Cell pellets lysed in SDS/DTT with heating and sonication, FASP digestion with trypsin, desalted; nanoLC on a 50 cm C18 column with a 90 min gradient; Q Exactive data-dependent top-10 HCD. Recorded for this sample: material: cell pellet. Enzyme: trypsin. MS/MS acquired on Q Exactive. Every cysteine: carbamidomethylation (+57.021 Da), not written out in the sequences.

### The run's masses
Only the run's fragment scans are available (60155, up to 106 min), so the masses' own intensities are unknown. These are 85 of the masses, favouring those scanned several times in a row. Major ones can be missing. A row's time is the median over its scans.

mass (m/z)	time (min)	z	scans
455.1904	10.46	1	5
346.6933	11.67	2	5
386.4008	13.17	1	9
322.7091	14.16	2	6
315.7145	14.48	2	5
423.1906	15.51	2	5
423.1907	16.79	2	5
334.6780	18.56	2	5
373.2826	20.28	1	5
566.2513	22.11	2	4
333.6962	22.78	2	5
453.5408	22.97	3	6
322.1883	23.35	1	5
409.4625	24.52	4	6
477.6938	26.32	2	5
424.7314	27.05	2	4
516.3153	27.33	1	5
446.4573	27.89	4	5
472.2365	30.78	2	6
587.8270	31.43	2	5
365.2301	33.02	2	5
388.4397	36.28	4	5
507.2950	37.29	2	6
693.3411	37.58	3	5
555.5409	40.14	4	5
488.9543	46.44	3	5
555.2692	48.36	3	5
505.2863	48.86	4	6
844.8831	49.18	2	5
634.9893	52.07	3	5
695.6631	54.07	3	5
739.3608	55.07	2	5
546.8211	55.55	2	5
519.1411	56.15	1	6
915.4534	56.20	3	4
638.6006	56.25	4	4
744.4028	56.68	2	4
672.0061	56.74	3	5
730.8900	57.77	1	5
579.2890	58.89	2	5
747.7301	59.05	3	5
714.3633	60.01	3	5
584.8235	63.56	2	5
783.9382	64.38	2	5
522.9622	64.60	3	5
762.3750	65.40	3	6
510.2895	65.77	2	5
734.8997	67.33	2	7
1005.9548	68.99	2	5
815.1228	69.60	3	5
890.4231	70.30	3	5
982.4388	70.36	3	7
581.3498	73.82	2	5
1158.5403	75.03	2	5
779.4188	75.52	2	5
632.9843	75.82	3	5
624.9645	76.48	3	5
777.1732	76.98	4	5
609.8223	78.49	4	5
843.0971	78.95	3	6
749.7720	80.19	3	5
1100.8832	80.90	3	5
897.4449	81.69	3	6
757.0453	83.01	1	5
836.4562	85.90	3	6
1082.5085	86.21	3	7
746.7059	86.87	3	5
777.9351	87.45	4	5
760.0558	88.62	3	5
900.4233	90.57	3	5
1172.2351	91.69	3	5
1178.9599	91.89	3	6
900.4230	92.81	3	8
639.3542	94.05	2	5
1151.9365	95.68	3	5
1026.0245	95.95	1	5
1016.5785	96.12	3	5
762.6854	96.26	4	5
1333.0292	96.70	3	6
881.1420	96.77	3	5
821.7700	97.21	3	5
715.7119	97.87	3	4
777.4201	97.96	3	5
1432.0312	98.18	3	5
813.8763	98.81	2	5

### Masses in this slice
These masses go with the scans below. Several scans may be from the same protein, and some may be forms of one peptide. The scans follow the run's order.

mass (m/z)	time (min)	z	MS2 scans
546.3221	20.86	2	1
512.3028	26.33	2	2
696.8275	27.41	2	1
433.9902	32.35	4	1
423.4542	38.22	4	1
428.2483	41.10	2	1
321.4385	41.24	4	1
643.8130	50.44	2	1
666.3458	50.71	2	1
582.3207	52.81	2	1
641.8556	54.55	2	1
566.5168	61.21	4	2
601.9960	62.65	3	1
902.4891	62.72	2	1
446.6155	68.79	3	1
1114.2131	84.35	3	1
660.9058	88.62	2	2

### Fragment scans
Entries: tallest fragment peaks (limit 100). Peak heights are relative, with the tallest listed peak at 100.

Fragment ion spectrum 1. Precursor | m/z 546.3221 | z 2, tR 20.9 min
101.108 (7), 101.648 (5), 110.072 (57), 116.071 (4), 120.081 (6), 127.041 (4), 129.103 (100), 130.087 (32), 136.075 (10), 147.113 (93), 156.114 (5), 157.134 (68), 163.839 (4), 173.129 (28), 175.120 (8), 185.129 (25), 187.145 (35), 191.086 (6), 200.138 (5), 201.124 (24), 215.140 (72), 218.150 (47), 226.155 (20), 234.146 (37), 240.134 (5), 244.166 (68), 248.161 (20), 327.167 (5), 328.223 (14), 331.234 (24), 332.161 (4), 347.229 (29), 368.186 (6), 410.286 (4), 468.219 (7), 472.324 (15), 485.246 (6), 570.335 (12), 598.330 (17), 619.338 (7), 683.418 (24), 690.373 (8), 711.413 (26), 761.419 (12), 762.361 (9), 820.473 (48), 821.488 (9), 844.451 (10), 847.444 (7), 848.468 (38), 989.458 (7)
Leading candidate: VRDNILHPK, 0.99
Protein: L-allo-threonine aldolase (ltaA, A0A0B7GZ73, Treponema phagedenis)
What each peak is:
129.103	y1-18
147.113	y1
244.166	y2
110.072	imm. H
820.473	a7
848.468	b7
130.087	y1-17
711.413	b6
683.418	a6
226.155	y2-18
598.330	b5
570.335	a5
468.219	b4-17
101.108	imm. K
485.246	b4

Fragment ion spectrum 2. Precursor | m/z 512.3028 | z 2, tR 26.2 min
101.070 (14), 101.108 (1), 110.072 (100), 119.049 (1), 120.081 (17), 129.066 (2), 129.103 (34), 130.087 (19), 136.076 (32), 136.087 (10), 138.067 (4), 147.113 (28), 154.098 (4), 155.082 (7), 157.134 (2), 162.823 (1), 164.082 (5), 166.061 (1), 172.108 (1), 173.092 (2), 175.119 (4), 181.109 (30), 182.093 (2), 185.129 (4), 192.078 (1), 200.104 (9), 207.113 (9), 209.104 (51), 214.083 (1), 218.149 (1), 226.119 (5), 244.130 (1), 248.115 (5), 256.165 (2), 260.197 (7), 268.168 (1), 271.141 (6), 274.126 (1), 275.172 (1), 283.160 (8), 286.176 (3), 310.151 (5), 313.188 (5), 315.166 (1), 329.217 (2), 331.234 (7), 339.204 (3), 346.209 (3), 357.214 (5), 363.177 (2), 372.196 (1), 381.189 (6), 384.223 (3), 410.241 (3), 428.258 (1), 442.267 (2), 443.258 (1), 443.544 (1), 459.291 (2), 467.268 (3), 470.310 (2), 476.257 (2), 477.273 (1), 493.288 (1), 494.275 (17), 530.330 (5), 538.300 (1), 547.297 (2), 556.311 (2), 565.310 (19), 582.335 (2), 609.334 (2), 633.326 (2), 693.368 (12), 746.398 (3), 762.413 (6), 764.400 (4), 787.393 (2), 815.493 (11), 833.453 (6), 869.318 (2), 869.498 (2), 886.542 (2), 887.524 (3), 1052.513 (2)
Leading candidate: HATALAQALK, 0.99
Protein: L-allo-threonine aldolase (ltaA, A0A0B7GZ73, Treponema phagedenis)
What each peak is:
110.072	imm. H
209.104	b2
129.103	y1-18
181.109	a2
147.113	y1
130.087	y1-17
565.310	b6
494.275	b5
101.070	imm. Q
693.368	b7
815.493	y8
200.104	int. AQ
283.160	b6^2
331.234	y3
260.197	y2
155.082	int. AT-18
381.189	b4
271.141	int. AQA
310.151	b3
357.214	int. ATAL
226.119	int. ATA-18
530.330	y5
313.188	int. LAQ
185.129	int. AL
764.400	b8
384.223	int. ALAQ
286.176	int. TAL
746.398	b8-18
363.177	b4-18
547.297	b6-18
157.134	int. AL-28
256.165	int. ALA
173.092	int. AT
442.267	y4-17
886.542	y9
459.291	y4
101.108	imm. K
244.130	int. ATA
268.168	int. TAL-18
172.108	int. AQ-28

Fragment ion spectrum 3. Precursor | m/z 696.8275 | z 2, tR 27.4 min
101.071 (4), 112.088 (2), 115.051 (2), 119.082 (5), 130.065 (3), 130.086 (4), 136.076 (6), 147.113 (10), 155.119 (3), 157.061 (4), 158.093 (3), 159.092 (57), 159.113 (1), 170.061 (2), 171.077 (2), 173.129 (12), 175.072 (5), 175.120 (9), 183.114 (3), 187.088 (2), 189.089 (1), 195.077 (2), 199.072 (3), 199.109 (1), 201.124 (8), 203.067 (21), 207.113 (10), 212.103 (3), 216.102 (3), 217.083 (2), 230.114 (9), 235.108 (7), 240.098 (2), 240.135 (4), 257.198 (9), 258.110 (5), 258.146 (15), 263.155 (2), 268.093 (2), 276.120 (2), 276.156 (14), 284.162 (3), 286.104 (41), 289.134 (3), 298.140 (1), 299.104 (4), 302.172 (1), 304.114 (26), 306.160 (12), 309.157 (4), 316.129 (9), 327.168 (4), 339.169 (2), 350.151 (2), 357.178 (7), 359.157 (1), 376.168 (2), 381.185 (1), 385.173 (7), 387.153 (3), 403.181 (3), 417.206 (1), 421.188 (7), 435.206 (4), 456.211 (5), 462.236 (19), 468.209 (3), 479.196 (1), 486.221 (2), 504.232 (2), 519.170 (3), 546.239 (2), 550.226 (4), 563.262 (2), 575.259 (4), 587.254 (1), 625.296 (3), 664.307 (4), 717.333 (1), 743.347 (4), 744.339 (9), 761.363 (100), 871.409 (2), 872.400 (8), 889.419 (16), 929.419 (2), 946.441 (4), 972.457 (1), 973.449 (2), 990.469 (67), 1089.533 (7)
Leading candidate: SDTVTQPTQEMR, 0.99
Protein: L-allo-threonine aldolase (ltaA, A0A0B7GZ73, Treponema phagedenis)
What each peak is:
761.363	y6
990.469	y8
286.104	b3-18
304.114	b3
203.067	b2
889.419	y7
173.129	int. TV-28
306.160	y2
744.339	y6-17
230.114	int. TQ
175.120	y1
872.400	y7-17
201.124	int. TV
1089.533	y9
385.173	b4-18
258.110	int. QE
456.211	int. PTQE
175.072	a2
327.168	int. TQP
101.071	imm. Q
664.307	y5
309.157	int. TQP-18
743.347	y6-18
435.206	y3
284.162	int. TVT-18
158.093	y1-17
403.181	b4
289.134	y2-17
199.072	int. DT-18
183.114	int. TV-18
212.103	int. TQ-18
486.221	b5-18
276.120	a3
563.262	y4
217.083	int. DT
871.409	y7-18
546.239	y4-17
973.449	y8-17
504.232	b5
240.098	int. QE-18
112.088	imm. R-17
302.172	int. TVT
199.109	int. PT
381.185	y6^2
189.089	int. DT-28
972.457	y8-18
587.254	int. PTQEM
359.157	int. TQE

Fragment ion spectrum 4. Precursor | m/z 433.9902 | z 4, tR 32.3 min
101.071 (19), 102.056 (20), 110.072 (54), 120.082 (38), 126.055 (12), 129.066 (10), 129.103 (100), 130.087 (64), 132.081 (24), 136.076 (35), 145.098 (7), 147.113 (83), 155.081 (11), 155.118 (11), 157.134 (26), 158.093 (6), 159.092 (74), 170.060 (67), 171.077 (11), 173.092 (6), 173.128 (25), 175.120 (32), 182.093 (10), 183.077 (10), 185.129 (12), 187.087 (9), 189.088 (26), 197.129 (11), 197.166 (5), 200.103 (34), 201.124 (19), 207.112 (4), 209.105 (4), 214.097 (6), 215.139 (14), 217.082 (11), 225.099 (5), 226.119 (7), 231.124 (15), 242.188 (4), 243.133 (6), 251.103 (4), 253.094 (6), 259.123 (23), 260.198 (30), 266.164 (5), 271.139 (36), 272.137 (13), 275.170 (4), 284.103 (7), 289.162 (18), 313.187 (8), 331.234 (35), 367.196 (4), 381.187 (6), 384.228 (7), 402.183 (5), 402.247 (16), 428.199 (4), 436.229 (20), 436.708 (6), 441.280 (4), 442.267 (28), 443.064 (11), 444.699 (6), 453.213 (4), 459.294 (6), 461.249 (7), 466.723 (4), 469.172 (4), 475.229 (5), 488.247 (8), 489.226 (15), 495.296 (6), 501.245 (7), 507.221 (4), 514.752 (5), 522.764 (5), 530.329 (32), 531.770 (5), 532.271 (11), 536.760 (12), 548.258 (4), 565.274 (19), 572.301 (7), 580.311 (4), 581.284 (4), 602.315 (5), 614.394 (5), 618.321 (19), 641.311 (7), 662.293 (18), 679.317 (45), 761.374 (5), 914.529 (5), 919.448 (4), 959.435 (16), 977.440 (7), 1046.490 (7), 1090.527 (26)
Compared with scan 2, the neutral mass is about 709.34 Da heavier. Shared peaks include scan 2's y1, y2, y3, y4 and y5. Shifted by that mass: that scan's b4 to 1090.527 (b10 here).
Leading candidate: LSEDHKHATALAQALK, 0.90
Protein: L-allo-threonine aldolase (ltaA, A0A0B7GZ73, Treponema phagedenis)
What each peak is:
129.103	y1-18
147.113	y1
130.087	y1-17
110.072	imm. H
271.139	int. AQA
331.234	y3
530.329	y5
260.198	y2
442.267	y4-17
1090.527	b10
173.128	a2
102.056	imm. E
101.071	imm. Q
201.124	b2
536.760	b10-18^2
313.187	int. LAQ
501.245	b9-18^2
384.228	int. ALAQ
459.294	y4
381.187	int. DHK
602.315	b11^2
242.188	y2-18
441.280	y4-18
469.172	int. SEDH

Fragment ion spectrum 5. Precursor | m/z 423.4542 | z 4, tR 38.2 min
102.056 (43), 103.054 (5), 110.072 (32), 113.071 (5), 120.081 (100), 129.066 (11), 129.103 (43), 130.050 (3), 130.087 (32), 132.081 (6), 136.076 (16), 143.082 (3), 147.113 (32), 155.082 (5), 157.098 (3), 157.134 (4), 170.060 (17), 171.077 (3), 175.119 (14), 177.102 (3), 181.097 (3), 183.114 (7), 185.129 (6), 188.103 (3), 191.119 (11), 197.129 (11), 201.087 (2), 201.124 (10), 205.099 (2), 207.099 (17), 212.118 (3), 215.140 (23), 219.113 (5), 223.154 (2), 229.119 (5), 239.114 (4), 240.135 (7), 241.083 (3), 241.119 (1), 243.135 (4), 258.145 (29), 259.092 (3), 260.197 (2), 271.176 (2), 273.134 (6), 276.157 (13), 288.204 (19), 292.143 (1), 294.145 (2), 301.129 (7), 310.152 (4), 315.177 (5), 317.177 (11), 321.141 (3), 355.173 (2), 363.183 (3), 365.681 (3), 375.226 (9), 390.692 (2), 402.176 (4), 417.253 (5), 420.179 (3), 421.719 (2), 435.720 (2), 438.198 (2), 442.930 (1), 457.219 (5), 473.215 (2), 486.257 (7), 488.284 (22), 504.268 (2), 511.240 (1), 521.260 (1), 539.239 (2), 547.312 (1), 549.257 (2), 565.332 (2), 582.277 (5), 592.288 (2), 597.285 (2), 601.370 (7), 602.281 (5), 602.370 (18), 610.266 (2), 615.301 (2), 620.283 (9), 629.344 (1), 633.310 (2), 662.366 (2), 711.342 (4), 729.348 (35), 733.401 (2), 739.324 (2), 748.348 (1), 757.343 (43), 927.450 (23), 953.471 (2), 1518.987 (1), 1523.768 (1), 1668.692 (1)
Leading candidate: FATHYHIGMEEVEK, 0.99
Protein: L-allo-threonine aldolase (ltaA, A0A0B7GZ73, Treponema phagedenis)
What each peak is:
120.081	imm. F
757.343	b6
102.056	imm. E
129.103	y1-18
729.348	a6
110.072	imm. H
130.087	y1-17
147.113	y1
258.145	y2-18
927.450	b8
136.076	imm. Y
276.157	y2
191.119	a2
201.124	int. EV-28
375.226	y3
620.283	b5
486.257	y4-18
301.129	int. HY
273.134	int. HY-28
219.113	b2
229.119	int. EV
602.281	b5-18
457.219	b4
239.114	int. TH
310.152	int. ATH
402.176	int. THY
259.092	int. EE
241.083	int. EE-18
615.301	y5-18
592.288	a5
633.310	y5
504.268	y4
473.215	int. ATHY
435.720	b7^2
739.324	b6-18
539.239	int. THYH
292.143	int. ATH-18

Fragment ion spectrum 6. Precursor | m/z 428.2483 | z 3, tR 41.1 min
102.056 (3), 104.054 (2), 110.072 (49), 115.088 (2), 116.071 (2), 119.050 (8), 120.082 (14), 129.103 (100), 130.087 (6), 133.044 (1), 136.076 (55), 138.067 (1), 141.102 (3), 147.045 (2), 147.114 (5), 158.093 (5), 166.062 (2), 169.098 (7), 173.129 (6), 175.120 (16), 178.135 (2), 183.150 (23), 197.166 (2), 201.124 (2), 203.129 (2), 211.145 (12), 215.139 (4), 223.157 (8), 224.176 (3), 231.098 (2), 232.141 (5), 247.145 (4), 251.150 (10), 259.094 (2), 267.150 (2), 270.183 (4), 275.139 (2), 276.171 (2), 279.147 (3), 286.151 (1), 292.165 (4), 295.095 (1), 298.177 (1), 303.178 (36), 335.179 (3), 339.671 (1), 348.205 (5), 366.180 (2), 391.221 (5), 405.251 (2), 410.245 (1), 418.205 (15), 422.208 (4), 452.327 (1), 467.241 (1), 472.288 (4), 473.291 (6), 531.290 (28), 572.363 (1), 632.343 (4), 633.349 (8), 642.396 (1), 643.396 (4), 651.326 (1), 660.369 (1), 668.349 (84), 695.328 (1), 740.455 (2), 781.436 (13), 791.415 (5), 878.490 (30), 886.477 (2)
Leading candidate: YKLPIHLDGAR, 0.99
Protein: L-allo-threonine aldolase (ltaA, A0A0B7GZ73, Treponema phagedenis)
What each peak is:
668.349	y6
136.076	imm. Y
110.072	imm. H
303.178	y3
878.490	y8
531.290	y5
183.150	int. LP-28
175.120	y1
418.205	y4
781.436	y7
211.145	int. LP
251.150	int. IH
223.157	int. IH-28
158.093	y1-17
391.221	y7^2
348.205	int. PIH
292.165	b2
405.251	b3
275.139	b2-17
203.129	b3^2
366.180	int. HLD
651.326	y6-17
286.151	y3-17
452.327	int. KLPI

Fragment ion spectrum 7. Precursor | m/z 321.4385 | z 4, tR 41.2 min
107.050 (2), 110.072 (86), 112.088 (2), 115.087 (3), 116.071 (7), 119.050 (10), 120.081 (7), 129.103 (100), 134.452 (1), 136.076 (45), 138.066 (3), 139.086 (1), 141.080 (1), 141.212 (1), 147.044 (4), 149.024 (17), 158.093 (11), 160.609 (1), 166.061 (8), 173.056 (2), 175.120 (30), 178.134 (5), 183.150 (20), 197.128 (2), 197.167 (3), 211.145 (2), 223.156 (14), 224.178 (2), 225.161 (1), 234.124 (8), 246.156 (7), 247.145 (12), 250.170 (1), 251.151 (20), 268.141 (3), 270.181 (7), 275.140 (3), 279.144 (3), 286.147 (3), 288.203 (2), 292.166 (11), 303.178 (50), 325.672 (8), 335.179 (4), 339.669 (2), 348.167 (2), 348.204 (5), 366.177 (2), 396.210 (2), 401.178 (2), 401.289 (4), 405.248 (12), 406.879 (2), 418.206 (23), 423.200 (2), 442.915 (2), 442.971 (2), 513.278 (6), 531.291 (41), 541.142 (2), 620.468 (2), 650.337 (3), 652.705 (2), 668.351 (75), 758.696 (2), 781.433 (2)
The same neutral mass as scan 6, at another charge and at about the same time. Recurring here: scan 6's b2, b3, y1, y3, y4, y5, y6 and y7.
Leading candidate: YKLPIHLDGAR, 0.99
Protein: L-allo-threonine aldolase (ltaA, A0A0B7GZ73, Treponema phagedenis)
What each peak is:
110.072	imm. H
668.351	y6
303.178	y3
136.076	imm. Y
531.291	y5
175.120	y1
418.206	y4
251.151	int. IH
183.150	int. LP-28
223.156	int. IH-28
405.248	b3
158.093	y1-17
292.166	b2
325.672	y6-18^2
246.156	y2
513.278	y5-18
348.204	int. PIH
275.140	b2-17
650.337	y6-18
781.433	y7
366.177	int. HLD
112.088	imm. R-17
173.056	int. DG
211.145	int. LP
401.178	y4-17
423.200	int. HLDG

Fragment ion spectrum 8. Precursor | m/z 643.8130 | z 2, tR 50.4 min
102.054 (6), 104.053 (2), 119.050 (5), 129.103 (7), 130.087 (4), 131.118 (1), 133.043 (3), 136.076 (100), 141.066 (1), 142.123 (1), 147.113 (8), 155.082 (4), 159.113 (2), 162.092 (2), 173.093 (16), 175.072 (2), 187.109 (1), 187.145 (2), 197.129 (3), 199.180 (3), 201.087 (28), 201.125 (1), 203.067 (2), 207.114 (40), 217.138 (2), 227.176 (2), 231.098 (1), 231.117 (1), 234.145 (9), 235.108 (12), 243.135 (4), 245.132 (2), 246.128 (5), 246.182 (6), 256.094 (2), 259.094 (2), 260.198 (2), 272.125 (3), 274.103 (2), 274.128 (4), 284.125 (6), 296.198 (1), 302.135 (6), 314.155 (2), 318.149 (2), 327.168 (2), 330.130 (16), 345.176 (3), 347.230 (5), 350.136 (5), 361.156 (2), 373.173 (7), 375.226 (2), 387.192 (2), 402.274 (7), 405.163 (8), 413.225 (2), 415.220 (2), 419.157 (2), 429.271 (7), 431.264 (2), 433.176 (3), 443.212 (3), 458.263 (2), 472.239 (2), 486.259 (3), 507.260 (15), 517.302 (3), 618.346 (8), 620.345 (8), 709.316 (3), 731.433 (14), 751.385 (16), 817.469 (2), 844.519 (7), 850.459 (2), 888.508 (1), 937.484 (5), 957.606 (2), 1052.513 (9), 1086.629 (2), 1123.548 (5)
Leading candidate: YADSVMLCLSK, 0.99
Protein: L-allo-threonine aldolase (ltaA, A0A0B7GZ73, Treponema phagedenis)
What each peak is:
136.076	imm. Y
207.114	a2
751.385	y6
507.260	y4
235.108	b2
1052.513	y9
234.145	y2
620.345	y5
147.113	y1
405.163	int. MLC
129.103	y1-18
373.173	int. ADSV
302.135	int. DSV
284.125	int. DSV-18
937.484	y8
1123.548	y10
350.136	b3
347.230	y3
130.087	y1-17
133.043	imm. C(cam)
433.176	int. DSVM
203.067	int. DS
318.149	int. SVM
361.156	int. CLS
274.103	int. ADS
850.459	y7
104.053	imm. M
419.157	b4-18
217.138	int. ML-28
256.094	int. ADS-18
245.132	int. ML
175.072	int. DS-28
159.113	int. SV-28
201.125	int. LS
231.117	int. VM
187.109	int. SV

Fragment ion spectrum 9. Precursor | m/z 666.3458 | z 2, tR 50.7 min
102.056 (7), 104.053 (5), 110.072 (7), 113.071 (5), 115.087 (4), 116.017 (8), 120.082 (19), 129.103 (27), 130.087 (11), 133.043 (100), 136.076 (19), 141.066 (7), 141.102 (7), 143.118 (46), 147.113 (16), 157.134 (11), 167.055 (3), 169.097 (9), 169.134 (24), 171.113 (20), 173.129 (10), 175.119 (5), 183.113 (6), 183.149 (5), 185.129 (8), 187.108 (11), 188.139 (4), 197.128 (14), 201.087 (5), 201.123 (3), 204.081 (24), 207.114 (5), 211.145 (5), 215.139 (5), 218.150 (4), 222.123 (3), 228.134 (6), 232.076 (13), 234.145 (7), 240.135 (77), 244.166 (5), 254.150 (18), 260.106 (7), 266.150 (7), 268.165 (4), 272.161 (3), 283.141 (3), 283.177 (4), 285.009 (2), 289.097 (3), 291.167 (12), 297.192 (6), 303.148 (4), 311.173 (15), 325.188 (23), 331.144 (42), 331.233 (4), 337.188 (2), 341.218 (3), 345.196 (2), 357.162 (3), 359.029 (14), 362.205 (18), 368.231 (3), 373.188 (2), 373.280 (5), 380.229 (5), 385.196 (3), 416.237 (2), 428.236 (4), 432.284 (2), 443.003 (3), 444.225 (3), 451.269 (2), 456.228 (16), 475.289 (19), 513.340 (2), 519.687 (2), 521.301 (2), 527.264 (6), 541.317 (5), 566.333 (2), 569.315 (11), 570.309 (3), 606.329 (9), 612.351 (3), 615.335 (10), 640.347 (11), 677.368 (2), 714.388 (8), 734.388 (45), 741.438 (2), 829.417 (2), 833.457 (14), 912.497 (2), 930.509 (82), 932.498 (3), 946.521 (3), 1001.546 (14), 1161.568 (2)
Leading candidate: GLCAPVGAMLAGSK, 0.99
Protein: L-allo-threonine aldolase (ltaA, A0A0B7GZ73, Treponema phagedenis)
What each peak is:
133.043	imm. C(cam)
930.509	y10
143.118	a2
734.388	y8
331.144	b3
129.103	y1-18
325.188	int. APVG
171.113	b2
475.289	y5
254.150	int. PVG
362.205	y4
147.113	y1
456.228	int. PVGAM
833.457	y9
1001.546	y11
291.167	y3
569.315	int. PVGAML
130.087	y1-17
606.329	y6
234.145	y2
260.106	int. GAM
228.134	int. VGA
104.053	imm. M
303.148	a3
268.165	int. APV
677.368	y7
912.497	y10-18
1161.568	y12

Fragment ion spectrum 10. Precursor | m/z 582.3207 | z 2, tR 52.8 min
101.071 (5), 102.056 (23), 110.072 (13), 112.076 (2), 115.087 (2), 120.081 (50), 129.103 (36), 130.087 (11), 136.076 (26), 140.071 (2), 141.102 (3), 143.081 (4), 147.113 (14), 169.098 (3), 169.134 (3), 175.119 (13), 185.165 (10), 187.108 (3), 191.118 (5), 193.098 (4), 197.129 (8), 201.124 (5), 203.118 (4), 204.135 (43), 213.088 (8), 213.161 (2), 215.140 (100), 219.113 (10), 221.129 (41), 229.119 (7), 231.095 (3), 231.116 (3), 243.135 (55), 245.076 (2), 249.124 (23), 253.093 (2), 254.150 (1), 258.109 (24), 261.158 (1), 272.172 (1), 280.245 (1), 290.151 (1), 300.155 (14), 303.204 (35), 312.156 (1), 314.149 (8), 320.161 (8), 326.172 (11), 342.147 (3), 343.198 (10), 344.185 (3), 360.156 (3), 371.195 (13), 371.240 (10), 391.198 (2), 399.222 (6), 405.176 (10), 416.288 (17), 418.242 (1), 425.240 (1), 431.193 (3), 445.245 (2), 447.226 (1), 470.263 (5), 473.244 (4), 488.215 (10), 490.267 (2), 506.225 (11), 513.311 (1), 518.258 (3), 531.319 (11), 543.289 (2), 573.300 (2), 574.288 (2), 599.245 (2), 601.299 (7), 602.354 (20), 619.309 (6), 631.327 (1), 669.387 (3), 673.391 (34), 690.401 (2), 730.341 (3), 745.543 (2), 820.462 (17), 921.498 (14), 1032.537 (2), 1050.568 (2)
Leading candidate: LETFAADLVGK, 0.99
Protein: L-allo-threonine aldolase (ltaA, A0A0B7GZ73, Treponema phagedenis)
What each peak is:
215.140	a2
243.135	b2
120.081	imm. F
204.135	y2
221.129	int. TF-28
129.103	y1-18
303.204	y3
673.391	y7
258.109	int. AAD
102.056	imm. E
249.124	int. TF
602.354	y6
416.288	y4
820.462	y8
921.498	y9
300.155	int. ADL
147.113	y1
371.195	int. AADL
531.319	y5
130.087	y1-17
326.172	b3-18
405.176	int. FAAD
219.113	int. FA
185.165	int. LV-28
320.161	int. TFA
229.119	int. DL
399.222	int. ADLV
201.124	int. DL-28
191.118	int. FA-28
143.081	int. AA
473.244	b4-18
231.116	int. TF-18
730.341	b7-18
344.185	b3
187.108	y2-17
213.161	int. LV
115.087	int. AA-28
1050.568	y10
1032.537	y10-18
391.198	int. TFAA
290.151	int. FAA
513.311	y5-18

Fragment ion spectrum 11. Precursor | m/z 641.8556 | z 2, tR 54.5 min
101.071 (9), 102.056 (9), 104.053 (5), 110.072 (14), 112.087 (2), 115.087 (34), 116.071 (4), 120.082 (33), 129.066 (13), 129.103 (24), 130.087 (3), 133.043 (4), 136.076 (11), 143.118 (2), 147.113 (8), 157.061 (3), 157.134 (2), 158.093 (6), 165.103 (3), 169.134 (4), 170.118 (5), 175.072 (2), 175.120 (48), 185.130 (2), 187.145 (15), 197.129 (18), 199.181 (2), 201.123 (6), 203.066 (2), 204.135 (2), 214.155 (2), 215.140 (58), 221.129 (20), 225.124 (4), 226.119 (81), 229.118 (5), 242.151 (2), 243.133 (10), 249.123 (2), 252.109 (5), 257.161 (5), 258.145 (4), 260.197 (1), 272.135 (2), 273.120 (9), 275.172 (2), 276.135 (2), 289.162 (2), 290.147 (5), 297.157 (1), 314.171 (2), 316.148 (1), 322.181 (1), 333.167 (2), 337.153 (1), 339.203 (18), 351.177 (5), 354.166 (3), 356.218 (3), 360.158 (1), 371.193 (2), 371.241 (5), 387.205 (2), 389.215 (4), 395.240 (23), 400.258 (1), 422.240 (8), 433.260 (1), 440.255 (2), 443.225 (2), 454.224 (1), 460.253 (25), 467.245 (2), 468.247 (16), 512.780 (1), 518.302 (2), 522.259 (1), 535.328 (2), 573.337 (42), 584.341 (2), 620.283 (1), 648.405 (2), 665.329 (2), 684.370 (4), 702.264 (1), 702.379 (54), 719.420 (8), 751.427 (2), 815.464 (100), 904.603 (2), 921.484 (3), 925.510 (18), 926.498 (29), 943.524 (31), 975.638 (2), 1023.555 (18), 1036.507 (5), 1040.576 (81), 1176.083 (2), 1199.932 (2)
Leading candidate: EIPQLEIAVDR, 0.99
Protein: L-allo-threonine aldolase (ltaA, A0A0B7GZ73, Treponema phagedenis)
What each peak is:
815.464	y7
226.119	int. PQ
1040.576	y9
215.140	a2
702.379	y6
175.120	y1
573.337	y5
943.524	y8
926.498	y8-17
460.253	y4
339.203	int. IPQ
925.510	y8-18
1023.555	y9-17
468.247	b4
243.133	b2
102.056	a1
101.071	imm. Q
273.120	y2-17
158.093	y1-17
290.147	y2
389.215	y3
684.370	y6-18
225.124	b2-18
356.218	int. LEI
314.171	int. EIA
214.155	int. QL-28
443.225	y4-17
371.193	int. QLE
242.151	int. QL
185.130	int. IA
157.134	int. IA-28
112.087	imm. R-17
272.135	y2-18
322.181	b3-18
Looks chimeric with: LKDNLIDQGKEEMSDSDIIFQK, charge 4, m/z 642.33; its peaks: y1 147.113, y2 275.172, y3 422.240, y4 535.328, b5 584.341, y5 648.405

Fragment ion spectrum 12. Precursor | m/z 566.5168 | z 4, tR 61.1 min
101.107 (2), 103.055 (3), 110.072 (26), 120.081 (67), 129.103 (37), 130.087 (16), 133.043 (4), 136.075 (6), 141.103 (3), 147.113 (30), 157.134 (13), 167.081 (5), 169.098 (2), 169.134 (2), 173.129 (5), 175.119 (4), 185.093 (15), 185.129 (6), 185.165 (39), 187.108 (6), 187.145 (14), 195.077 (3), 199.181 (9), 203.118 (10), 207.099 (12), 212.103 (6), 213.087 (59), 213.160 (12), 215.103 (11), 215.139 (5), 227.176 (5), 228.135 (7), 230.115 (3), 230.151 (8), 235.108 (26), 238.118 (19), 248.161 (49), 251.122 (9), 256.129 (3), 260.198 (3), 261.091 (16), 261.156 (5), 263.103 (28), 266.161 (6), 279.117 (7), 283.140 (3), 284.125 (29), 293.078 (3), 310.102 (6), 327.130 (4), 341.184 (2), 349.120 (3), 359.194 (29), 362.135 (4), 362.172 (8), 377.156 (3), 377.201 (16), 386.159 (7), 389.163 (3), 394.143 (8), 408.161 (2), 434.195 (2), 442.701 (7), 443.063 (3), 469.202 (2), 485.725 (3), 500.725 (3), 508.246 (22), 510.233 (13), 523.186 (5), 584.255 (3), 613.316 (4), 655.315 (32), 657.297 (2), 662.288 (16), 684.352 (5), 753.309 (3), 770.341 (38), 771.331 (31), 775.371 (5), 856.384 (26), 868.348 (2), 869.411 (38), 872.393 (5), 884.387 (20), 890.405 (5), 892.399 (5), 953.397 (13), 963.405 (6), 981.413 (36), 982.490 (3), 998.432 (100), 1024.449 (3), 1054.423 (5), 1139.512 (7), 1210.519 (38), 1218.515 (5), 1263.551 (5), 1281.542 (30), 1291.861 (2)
Leading candidate: HKEDCTLNPDALVDFMETK, 0.99
Protein: L-allo-threonine aldolase (ltaA, A0A0B7GZ73, Treponema phagedenis)
What each peak is:
998.432	b8
120.081	imm. F
213.087	int. PD
248.161	y2
185.165	int. LV-28
869.411	y7
770.341	y6
1210.519	b10
129.103	y1-18
981.413	b8-17
655.315	y5
1281.542	b11
147.113	y1
359.194	y3-18
284.125	int. PDA
263.103	int. DF
110.072	imm. H
235.108	int. DF-28
508.246	y4
884.387	b7
377.201	y3
130.087	y1-17
261.091	int. ME
185.093	int. PD-28
187.145	int. TL-28
157.134	int. AL-28
510.233	b4
213.160	int. LV
215.103	int. VD
251.122	int. FM-28
230.151	y2-18
362.172	int. VDF
394.143	int. DFM
442.701	b7^2
228.135	int. LN
386.159	b6^2
279.117	int. FM
187.108	int. VD-28
212.103	int. NP
266.161	b2
185.129	int. AL
1263.551	b11-18
215.139	int. TL
523.186	int. DFME
327.130	int. NPD
133.043	imm. C(cam)
377.156	b6-18^2
753.309	b6-18
982.490	y8
408.161	int. FME
101.107	imm. K

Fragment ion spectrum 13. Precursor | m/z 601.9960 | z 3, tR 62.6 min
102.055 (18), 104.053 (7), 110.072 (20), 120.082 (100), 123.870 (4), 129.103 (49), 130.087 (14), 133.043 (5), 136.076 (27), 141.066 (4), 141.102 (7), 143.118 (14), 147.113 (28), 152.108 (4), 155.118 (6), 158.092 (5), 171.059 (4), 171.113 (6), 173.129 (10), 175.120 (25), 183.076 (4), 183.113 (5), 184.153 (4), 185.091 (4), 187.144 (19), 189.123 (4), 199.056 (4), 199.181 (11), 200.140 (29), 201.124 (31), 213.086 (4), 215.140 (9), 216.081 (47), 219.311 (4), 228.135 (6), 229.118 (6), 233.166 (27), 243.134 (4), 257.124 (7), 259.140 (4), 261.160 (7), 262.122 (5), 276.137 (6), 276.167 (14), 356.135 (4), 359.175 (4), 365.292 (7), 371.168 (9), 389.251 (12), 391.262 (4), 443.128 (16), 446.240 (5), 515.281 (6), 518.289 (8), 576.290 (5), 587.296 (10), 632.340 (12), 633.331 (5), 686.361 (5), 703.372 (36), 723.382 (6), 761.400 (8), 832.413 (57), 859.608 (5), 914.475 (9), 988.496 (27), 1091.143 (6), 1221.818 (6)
Leading candidate: LFNAAVSLGVEANEITR, 0.99
Protein: L-allo-threonine aldolase (ltaA, A0A0B7GZ73, Treponema phagedenis)
What each peak is:
120.082	imm. F
832.413	y7
703.372	b7
233.166	a2
988.496	y9
175.120	y1
102.055	imm. E
276.167	y2
632.340	y5
389.251	y3
914.475	y8-17
518.289	y4
261.160	b2
257.124	int. NAA
686.361	b7-17
158.092	y1-17
446.240	b4
259.140	y2-17

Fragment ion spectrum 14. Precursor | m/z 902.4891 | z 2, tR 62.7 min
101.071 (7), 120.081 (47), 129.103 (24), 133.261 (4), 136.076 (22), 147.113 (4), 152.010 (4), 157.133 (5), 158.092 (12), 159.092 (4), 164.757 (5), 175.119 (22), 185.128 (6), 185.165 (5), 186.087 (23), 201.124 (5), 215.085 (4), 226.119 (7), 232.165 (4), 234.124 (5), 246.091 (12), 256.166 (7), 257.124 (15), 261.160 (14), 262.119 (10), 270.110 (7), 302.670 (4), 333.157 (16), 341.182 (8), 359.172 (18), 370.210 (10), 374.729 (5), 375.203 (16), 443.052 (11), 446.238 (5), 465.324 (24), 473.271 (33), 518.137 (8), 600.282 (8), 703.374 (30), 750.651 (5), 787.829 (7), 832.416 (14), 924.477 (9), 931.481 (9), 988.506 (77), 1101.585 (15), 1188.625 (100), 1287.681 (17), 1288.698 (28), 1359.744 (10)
Same neutral mass as scan 13, in a different charge state and at about the same time. Shared peaks include scan 13's b2, b4, b7, y1, y7 and y9.
Leading candidate: LFNAAVSLGVEANEITR, 0.99
Protein: L-allo-threonine aldolase (ltaA, A0A0B7GZ73, Treponema phagedenis)
What each peak is:
1188.625	y11
988.506	y9
120.081	imm. F
703.374	b7
186.087	int. NA
175.119	y1
1287.681	y12
333.157	int. FNA
375.203	b3
257.124	int. NAA
1101.585	b11
261.160	b2
832.416	y7
158.092	y1-17
262.119	int. FN
931.481	y8
446.238	b4
234.124	int. FN-28
201.124	int. SL

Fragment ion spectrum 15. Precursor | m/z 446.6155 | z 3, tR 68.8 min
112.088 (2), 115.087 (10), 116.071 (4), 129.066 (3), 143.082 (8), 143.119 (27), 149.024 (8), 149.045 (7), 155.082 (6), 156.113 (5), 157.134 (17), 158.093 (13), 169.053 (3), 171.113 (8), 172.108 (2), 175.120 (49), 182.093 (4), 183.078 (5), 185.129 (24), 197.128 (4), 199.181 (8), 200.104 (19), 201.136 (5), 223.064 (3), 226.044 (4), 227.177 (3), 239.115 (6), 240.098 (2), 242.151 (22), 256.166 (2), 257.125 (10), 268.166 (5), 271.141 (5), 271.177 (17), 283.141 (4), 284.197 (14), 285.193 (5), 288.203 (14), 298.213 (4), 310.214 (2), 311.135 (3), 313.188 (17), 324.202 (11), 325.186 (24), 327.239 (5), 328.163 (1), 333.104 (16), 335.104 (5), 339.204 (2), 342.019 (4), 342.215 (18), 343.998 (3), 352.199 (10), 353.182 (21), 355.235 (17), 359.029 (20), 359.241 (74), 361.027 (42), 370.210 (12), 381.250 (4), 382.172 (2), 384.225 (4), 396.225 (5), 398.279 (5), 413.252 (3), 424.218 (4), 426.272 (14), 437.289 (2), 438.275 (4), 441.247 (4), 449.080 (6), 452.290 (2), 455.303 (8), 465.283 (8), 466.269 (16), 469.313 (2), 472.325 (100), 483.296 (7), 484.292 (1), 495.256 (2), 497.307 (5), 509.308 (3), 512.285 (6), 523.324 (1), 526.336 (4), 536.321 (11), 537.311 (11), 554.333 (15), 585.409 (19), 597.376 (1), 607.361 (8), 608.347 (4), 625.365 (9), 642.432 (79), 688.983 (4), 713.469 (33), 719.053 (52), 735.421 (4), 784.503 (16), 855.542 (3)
Leading candidate: QAGILAAAGLIALR, 0.99
Protein: L-allo-threonine aldolase (ltaA, A0A0B7GZ73, Treponema phagedenis)
What each peak is:
472.325	y4
642.432	y6
359.241	y3
175.120	y1
713.469	y7
143.119	int. GI-28
185.129	int. LA
242.151	int. AGI
353.182	b4-17
585.409	y5
200.104	b2
342.215	y3-17
271.177	y2-17
313.188	int. AAGL
355.235	int. AGIL
157.134	int. LA-28
466.269	b5-17
784.503	y8
554.333	b6
284.197	int. GIL
288.203	y2
158.093	y1-17
370.210	b4
536.321	b6-18
352.199	b4-18
257.125	b3
115.087	int. AA-28
625.365	b7
143.082	int. AA
607.361	b7-18
455.303	y4-17
171.113	int. GI
465.283	b5-18
199.181	int. IL-28
483.296	b5
239.115	b3-18
183.078	b2-17
271.141	int. AAAG
526.336	a6
182.093	b2-18
735.421	b9-18
298.213	int. ILA
608.347	b7-17
227.177	int. IL
129.066	int. AG
855.542	y9
256.166	int. LAA
112.088	imm. R-17
172.108	a2
240.098	b3-17
597.376	a7

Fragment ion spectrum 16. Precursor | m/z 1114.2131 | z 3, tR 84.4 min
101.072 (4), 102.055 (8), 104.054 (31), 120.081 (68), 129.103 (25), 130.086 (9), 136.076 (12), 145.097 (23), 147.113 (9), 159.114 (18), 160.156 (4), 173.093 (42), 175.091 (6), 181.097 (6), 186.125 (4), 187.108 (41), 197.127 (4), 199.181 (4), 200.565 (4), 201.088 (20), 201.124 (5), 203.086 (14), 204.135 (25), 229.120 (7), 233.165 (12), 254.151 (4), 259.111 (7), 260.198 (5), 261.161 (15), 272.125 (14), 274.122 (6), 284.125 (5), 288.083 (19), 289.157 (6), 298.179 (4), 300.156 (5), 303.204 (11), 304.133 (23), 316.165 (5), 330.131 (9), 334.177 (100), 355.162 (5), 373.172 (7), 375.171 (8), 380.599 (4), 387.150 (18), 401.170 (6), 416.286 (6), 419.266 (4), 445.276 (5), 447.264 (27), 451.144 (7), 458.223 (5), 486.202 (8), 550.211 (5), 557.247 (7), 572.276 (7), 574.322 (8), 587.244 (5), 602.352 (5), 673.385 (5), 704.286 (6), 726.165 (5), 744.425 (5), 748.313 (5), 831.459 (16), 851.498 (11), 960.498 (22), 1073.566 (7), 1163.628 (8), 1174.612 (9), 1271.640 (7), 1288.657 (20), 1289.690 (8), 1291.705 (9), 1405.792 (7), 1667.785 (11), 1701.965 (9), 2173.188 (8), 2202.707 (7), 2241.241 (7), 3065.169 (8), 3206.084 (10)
Compared with scan 10, this peptide measures about 2176.99 Da heavier. Recurring here: scan 10's y1, y2, y3, y4, y6 and y7.
Leading candidate: TAMAEAEVGDDVYGDDPTVIKLETFAADLVGK, 0.90
Protein: L-allo-threonine aldolase (ltaA, A0A0B7GZ73, Treponema phagedenis)
What each peak is:
120.081	imm. F
173.093	b2
187.108	y2-17
104.054	imm. M
129.103	y1-18
204.135	y2
145.097	a2
304.133	b3
288.083	int. GDD
387.150	int. VGDD
272.125	int. AEA
136.076	imm. Y
303.204	y3
851.498	y16^2
1291.705	y12
1174.612	y22-18^2
147.113	y1
330.131	int. EAE
1701.965	y16
130.086	y1-17
1163.628	y11
375.171	b4
486.202	b5-18
102.055	imm. E
451.144	int. YGDD
557.247	b6-18
416.286	y4
704.286	b7
401.170	int. AEAE
274.122	int. AMA
300.156	int. AEV
602.352	y6
673.385	y7
186.125	y2-18
Looks chimeric with: SVFLIDTYNTLESGIENAIK, charge 2, m/z 1114.08; its peaks: y2 260.198, b3 334.177, y4 445.276, b4 447.264, y5 574.322, y7 744.425, y8 831.459, y9 960.498

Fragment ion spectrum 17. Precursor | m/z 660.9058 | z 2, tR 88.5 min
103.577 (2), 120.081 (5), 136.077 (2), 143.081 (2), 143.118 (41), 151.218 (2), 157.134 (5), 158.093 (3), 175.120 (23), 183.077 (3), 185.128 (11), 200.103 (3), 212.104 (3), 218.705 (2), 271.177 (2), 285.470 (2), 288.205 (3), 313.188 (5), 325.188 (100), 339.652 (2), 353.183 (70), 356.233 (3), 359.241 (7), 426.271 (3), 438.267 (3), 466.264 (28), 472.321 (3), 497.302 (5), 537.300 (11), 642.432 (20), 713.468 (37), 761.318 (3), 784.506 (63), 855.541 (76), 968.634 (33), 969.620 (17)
Relative to scan 15, this peptide measures about 17.03 Da lighter. Shared peaks include that scan's y1, y2, y3, y4, y6, y7, y8 and y9. Moved by the same mass: that scan's b2 to 183.077, b4 to 353.183, b5 to 466.264, b6 to 537.300.
Leading candidate: [-17.0265]-QAGILAAAGLIALR, 0.99
Protein: L-allo-threonine aldolase (ltaA, A0A0B7GZ73, Treponema phagedenis)
What each peak is:
325.188	a4
855.541	y9
353.183	b4
784.506	y8
713.468	y7
968.634	y10
466.264	b5
175.120	y1
642.432	y6
185.128	int. LA
537.300	b6
359.241	y3
313.188	int. AAGL
157.134	int. LA-28
200.103	int. AAG
472.321	y4
288.205	y2
183.077	b2
212.104	a3
158.093	y1-17
271.177	y2-17
143.081	int. AA

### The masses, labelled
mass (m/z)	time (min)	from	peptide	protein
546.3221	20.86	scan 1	VRDNILHPK	ltaA
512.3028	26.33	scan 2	HATALAQALK	ltaA
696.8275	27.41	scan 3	SDTVTQPTQEMR	ltaA
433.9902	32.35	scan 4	LSEDHKHATALAQALK	ltaA
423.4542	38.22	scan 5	FATHYHIGMEEVEK	ltaA
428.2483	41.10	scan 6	YKLPIHLDGAR	ltaA
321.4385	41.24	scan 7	YKLPIHLDGAR	ltaA
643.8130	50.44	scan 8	YADSVMLCLSK	ltaA
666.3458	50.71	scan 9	GLCAPVGAMLAGSK	ltaA
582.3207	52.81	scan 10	LETFAADLVGK	ltaA
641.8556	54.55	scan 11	EIPQLEIAVDR	ltaA
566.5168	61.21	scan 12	HKEDCTLNPDALVDFMETK	ltaA
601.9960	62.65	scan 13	LFNAAVSLGVEANEITR	ltaA
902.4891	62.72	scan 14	LFNAAVSLGVEANEITR	ltaA
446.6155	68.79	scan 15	QAGILAAAGLIALR	ltaA
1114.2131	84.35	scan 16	TAMAEAEVGDDVYGDDPTVIKLETFAADLVGK	ltaA
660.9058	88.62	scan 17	[-17.0265]-QAGILAAAGLIALR	ltaA

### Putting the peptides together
- Scans 1, 2, 3, 4, 5, 6, 7, 8, 9, 10, 11, 12, 13, 14, 15, 16 and 17: 14 peptides of L-allo-threonine aldolase (ltaA, A0A0B7GZ73, Treponema phagedenis). These scans cover residues 27-70, 142-150, 181-233, 252-265, 271-297, 307-325 and 340-353 of its 363 residues.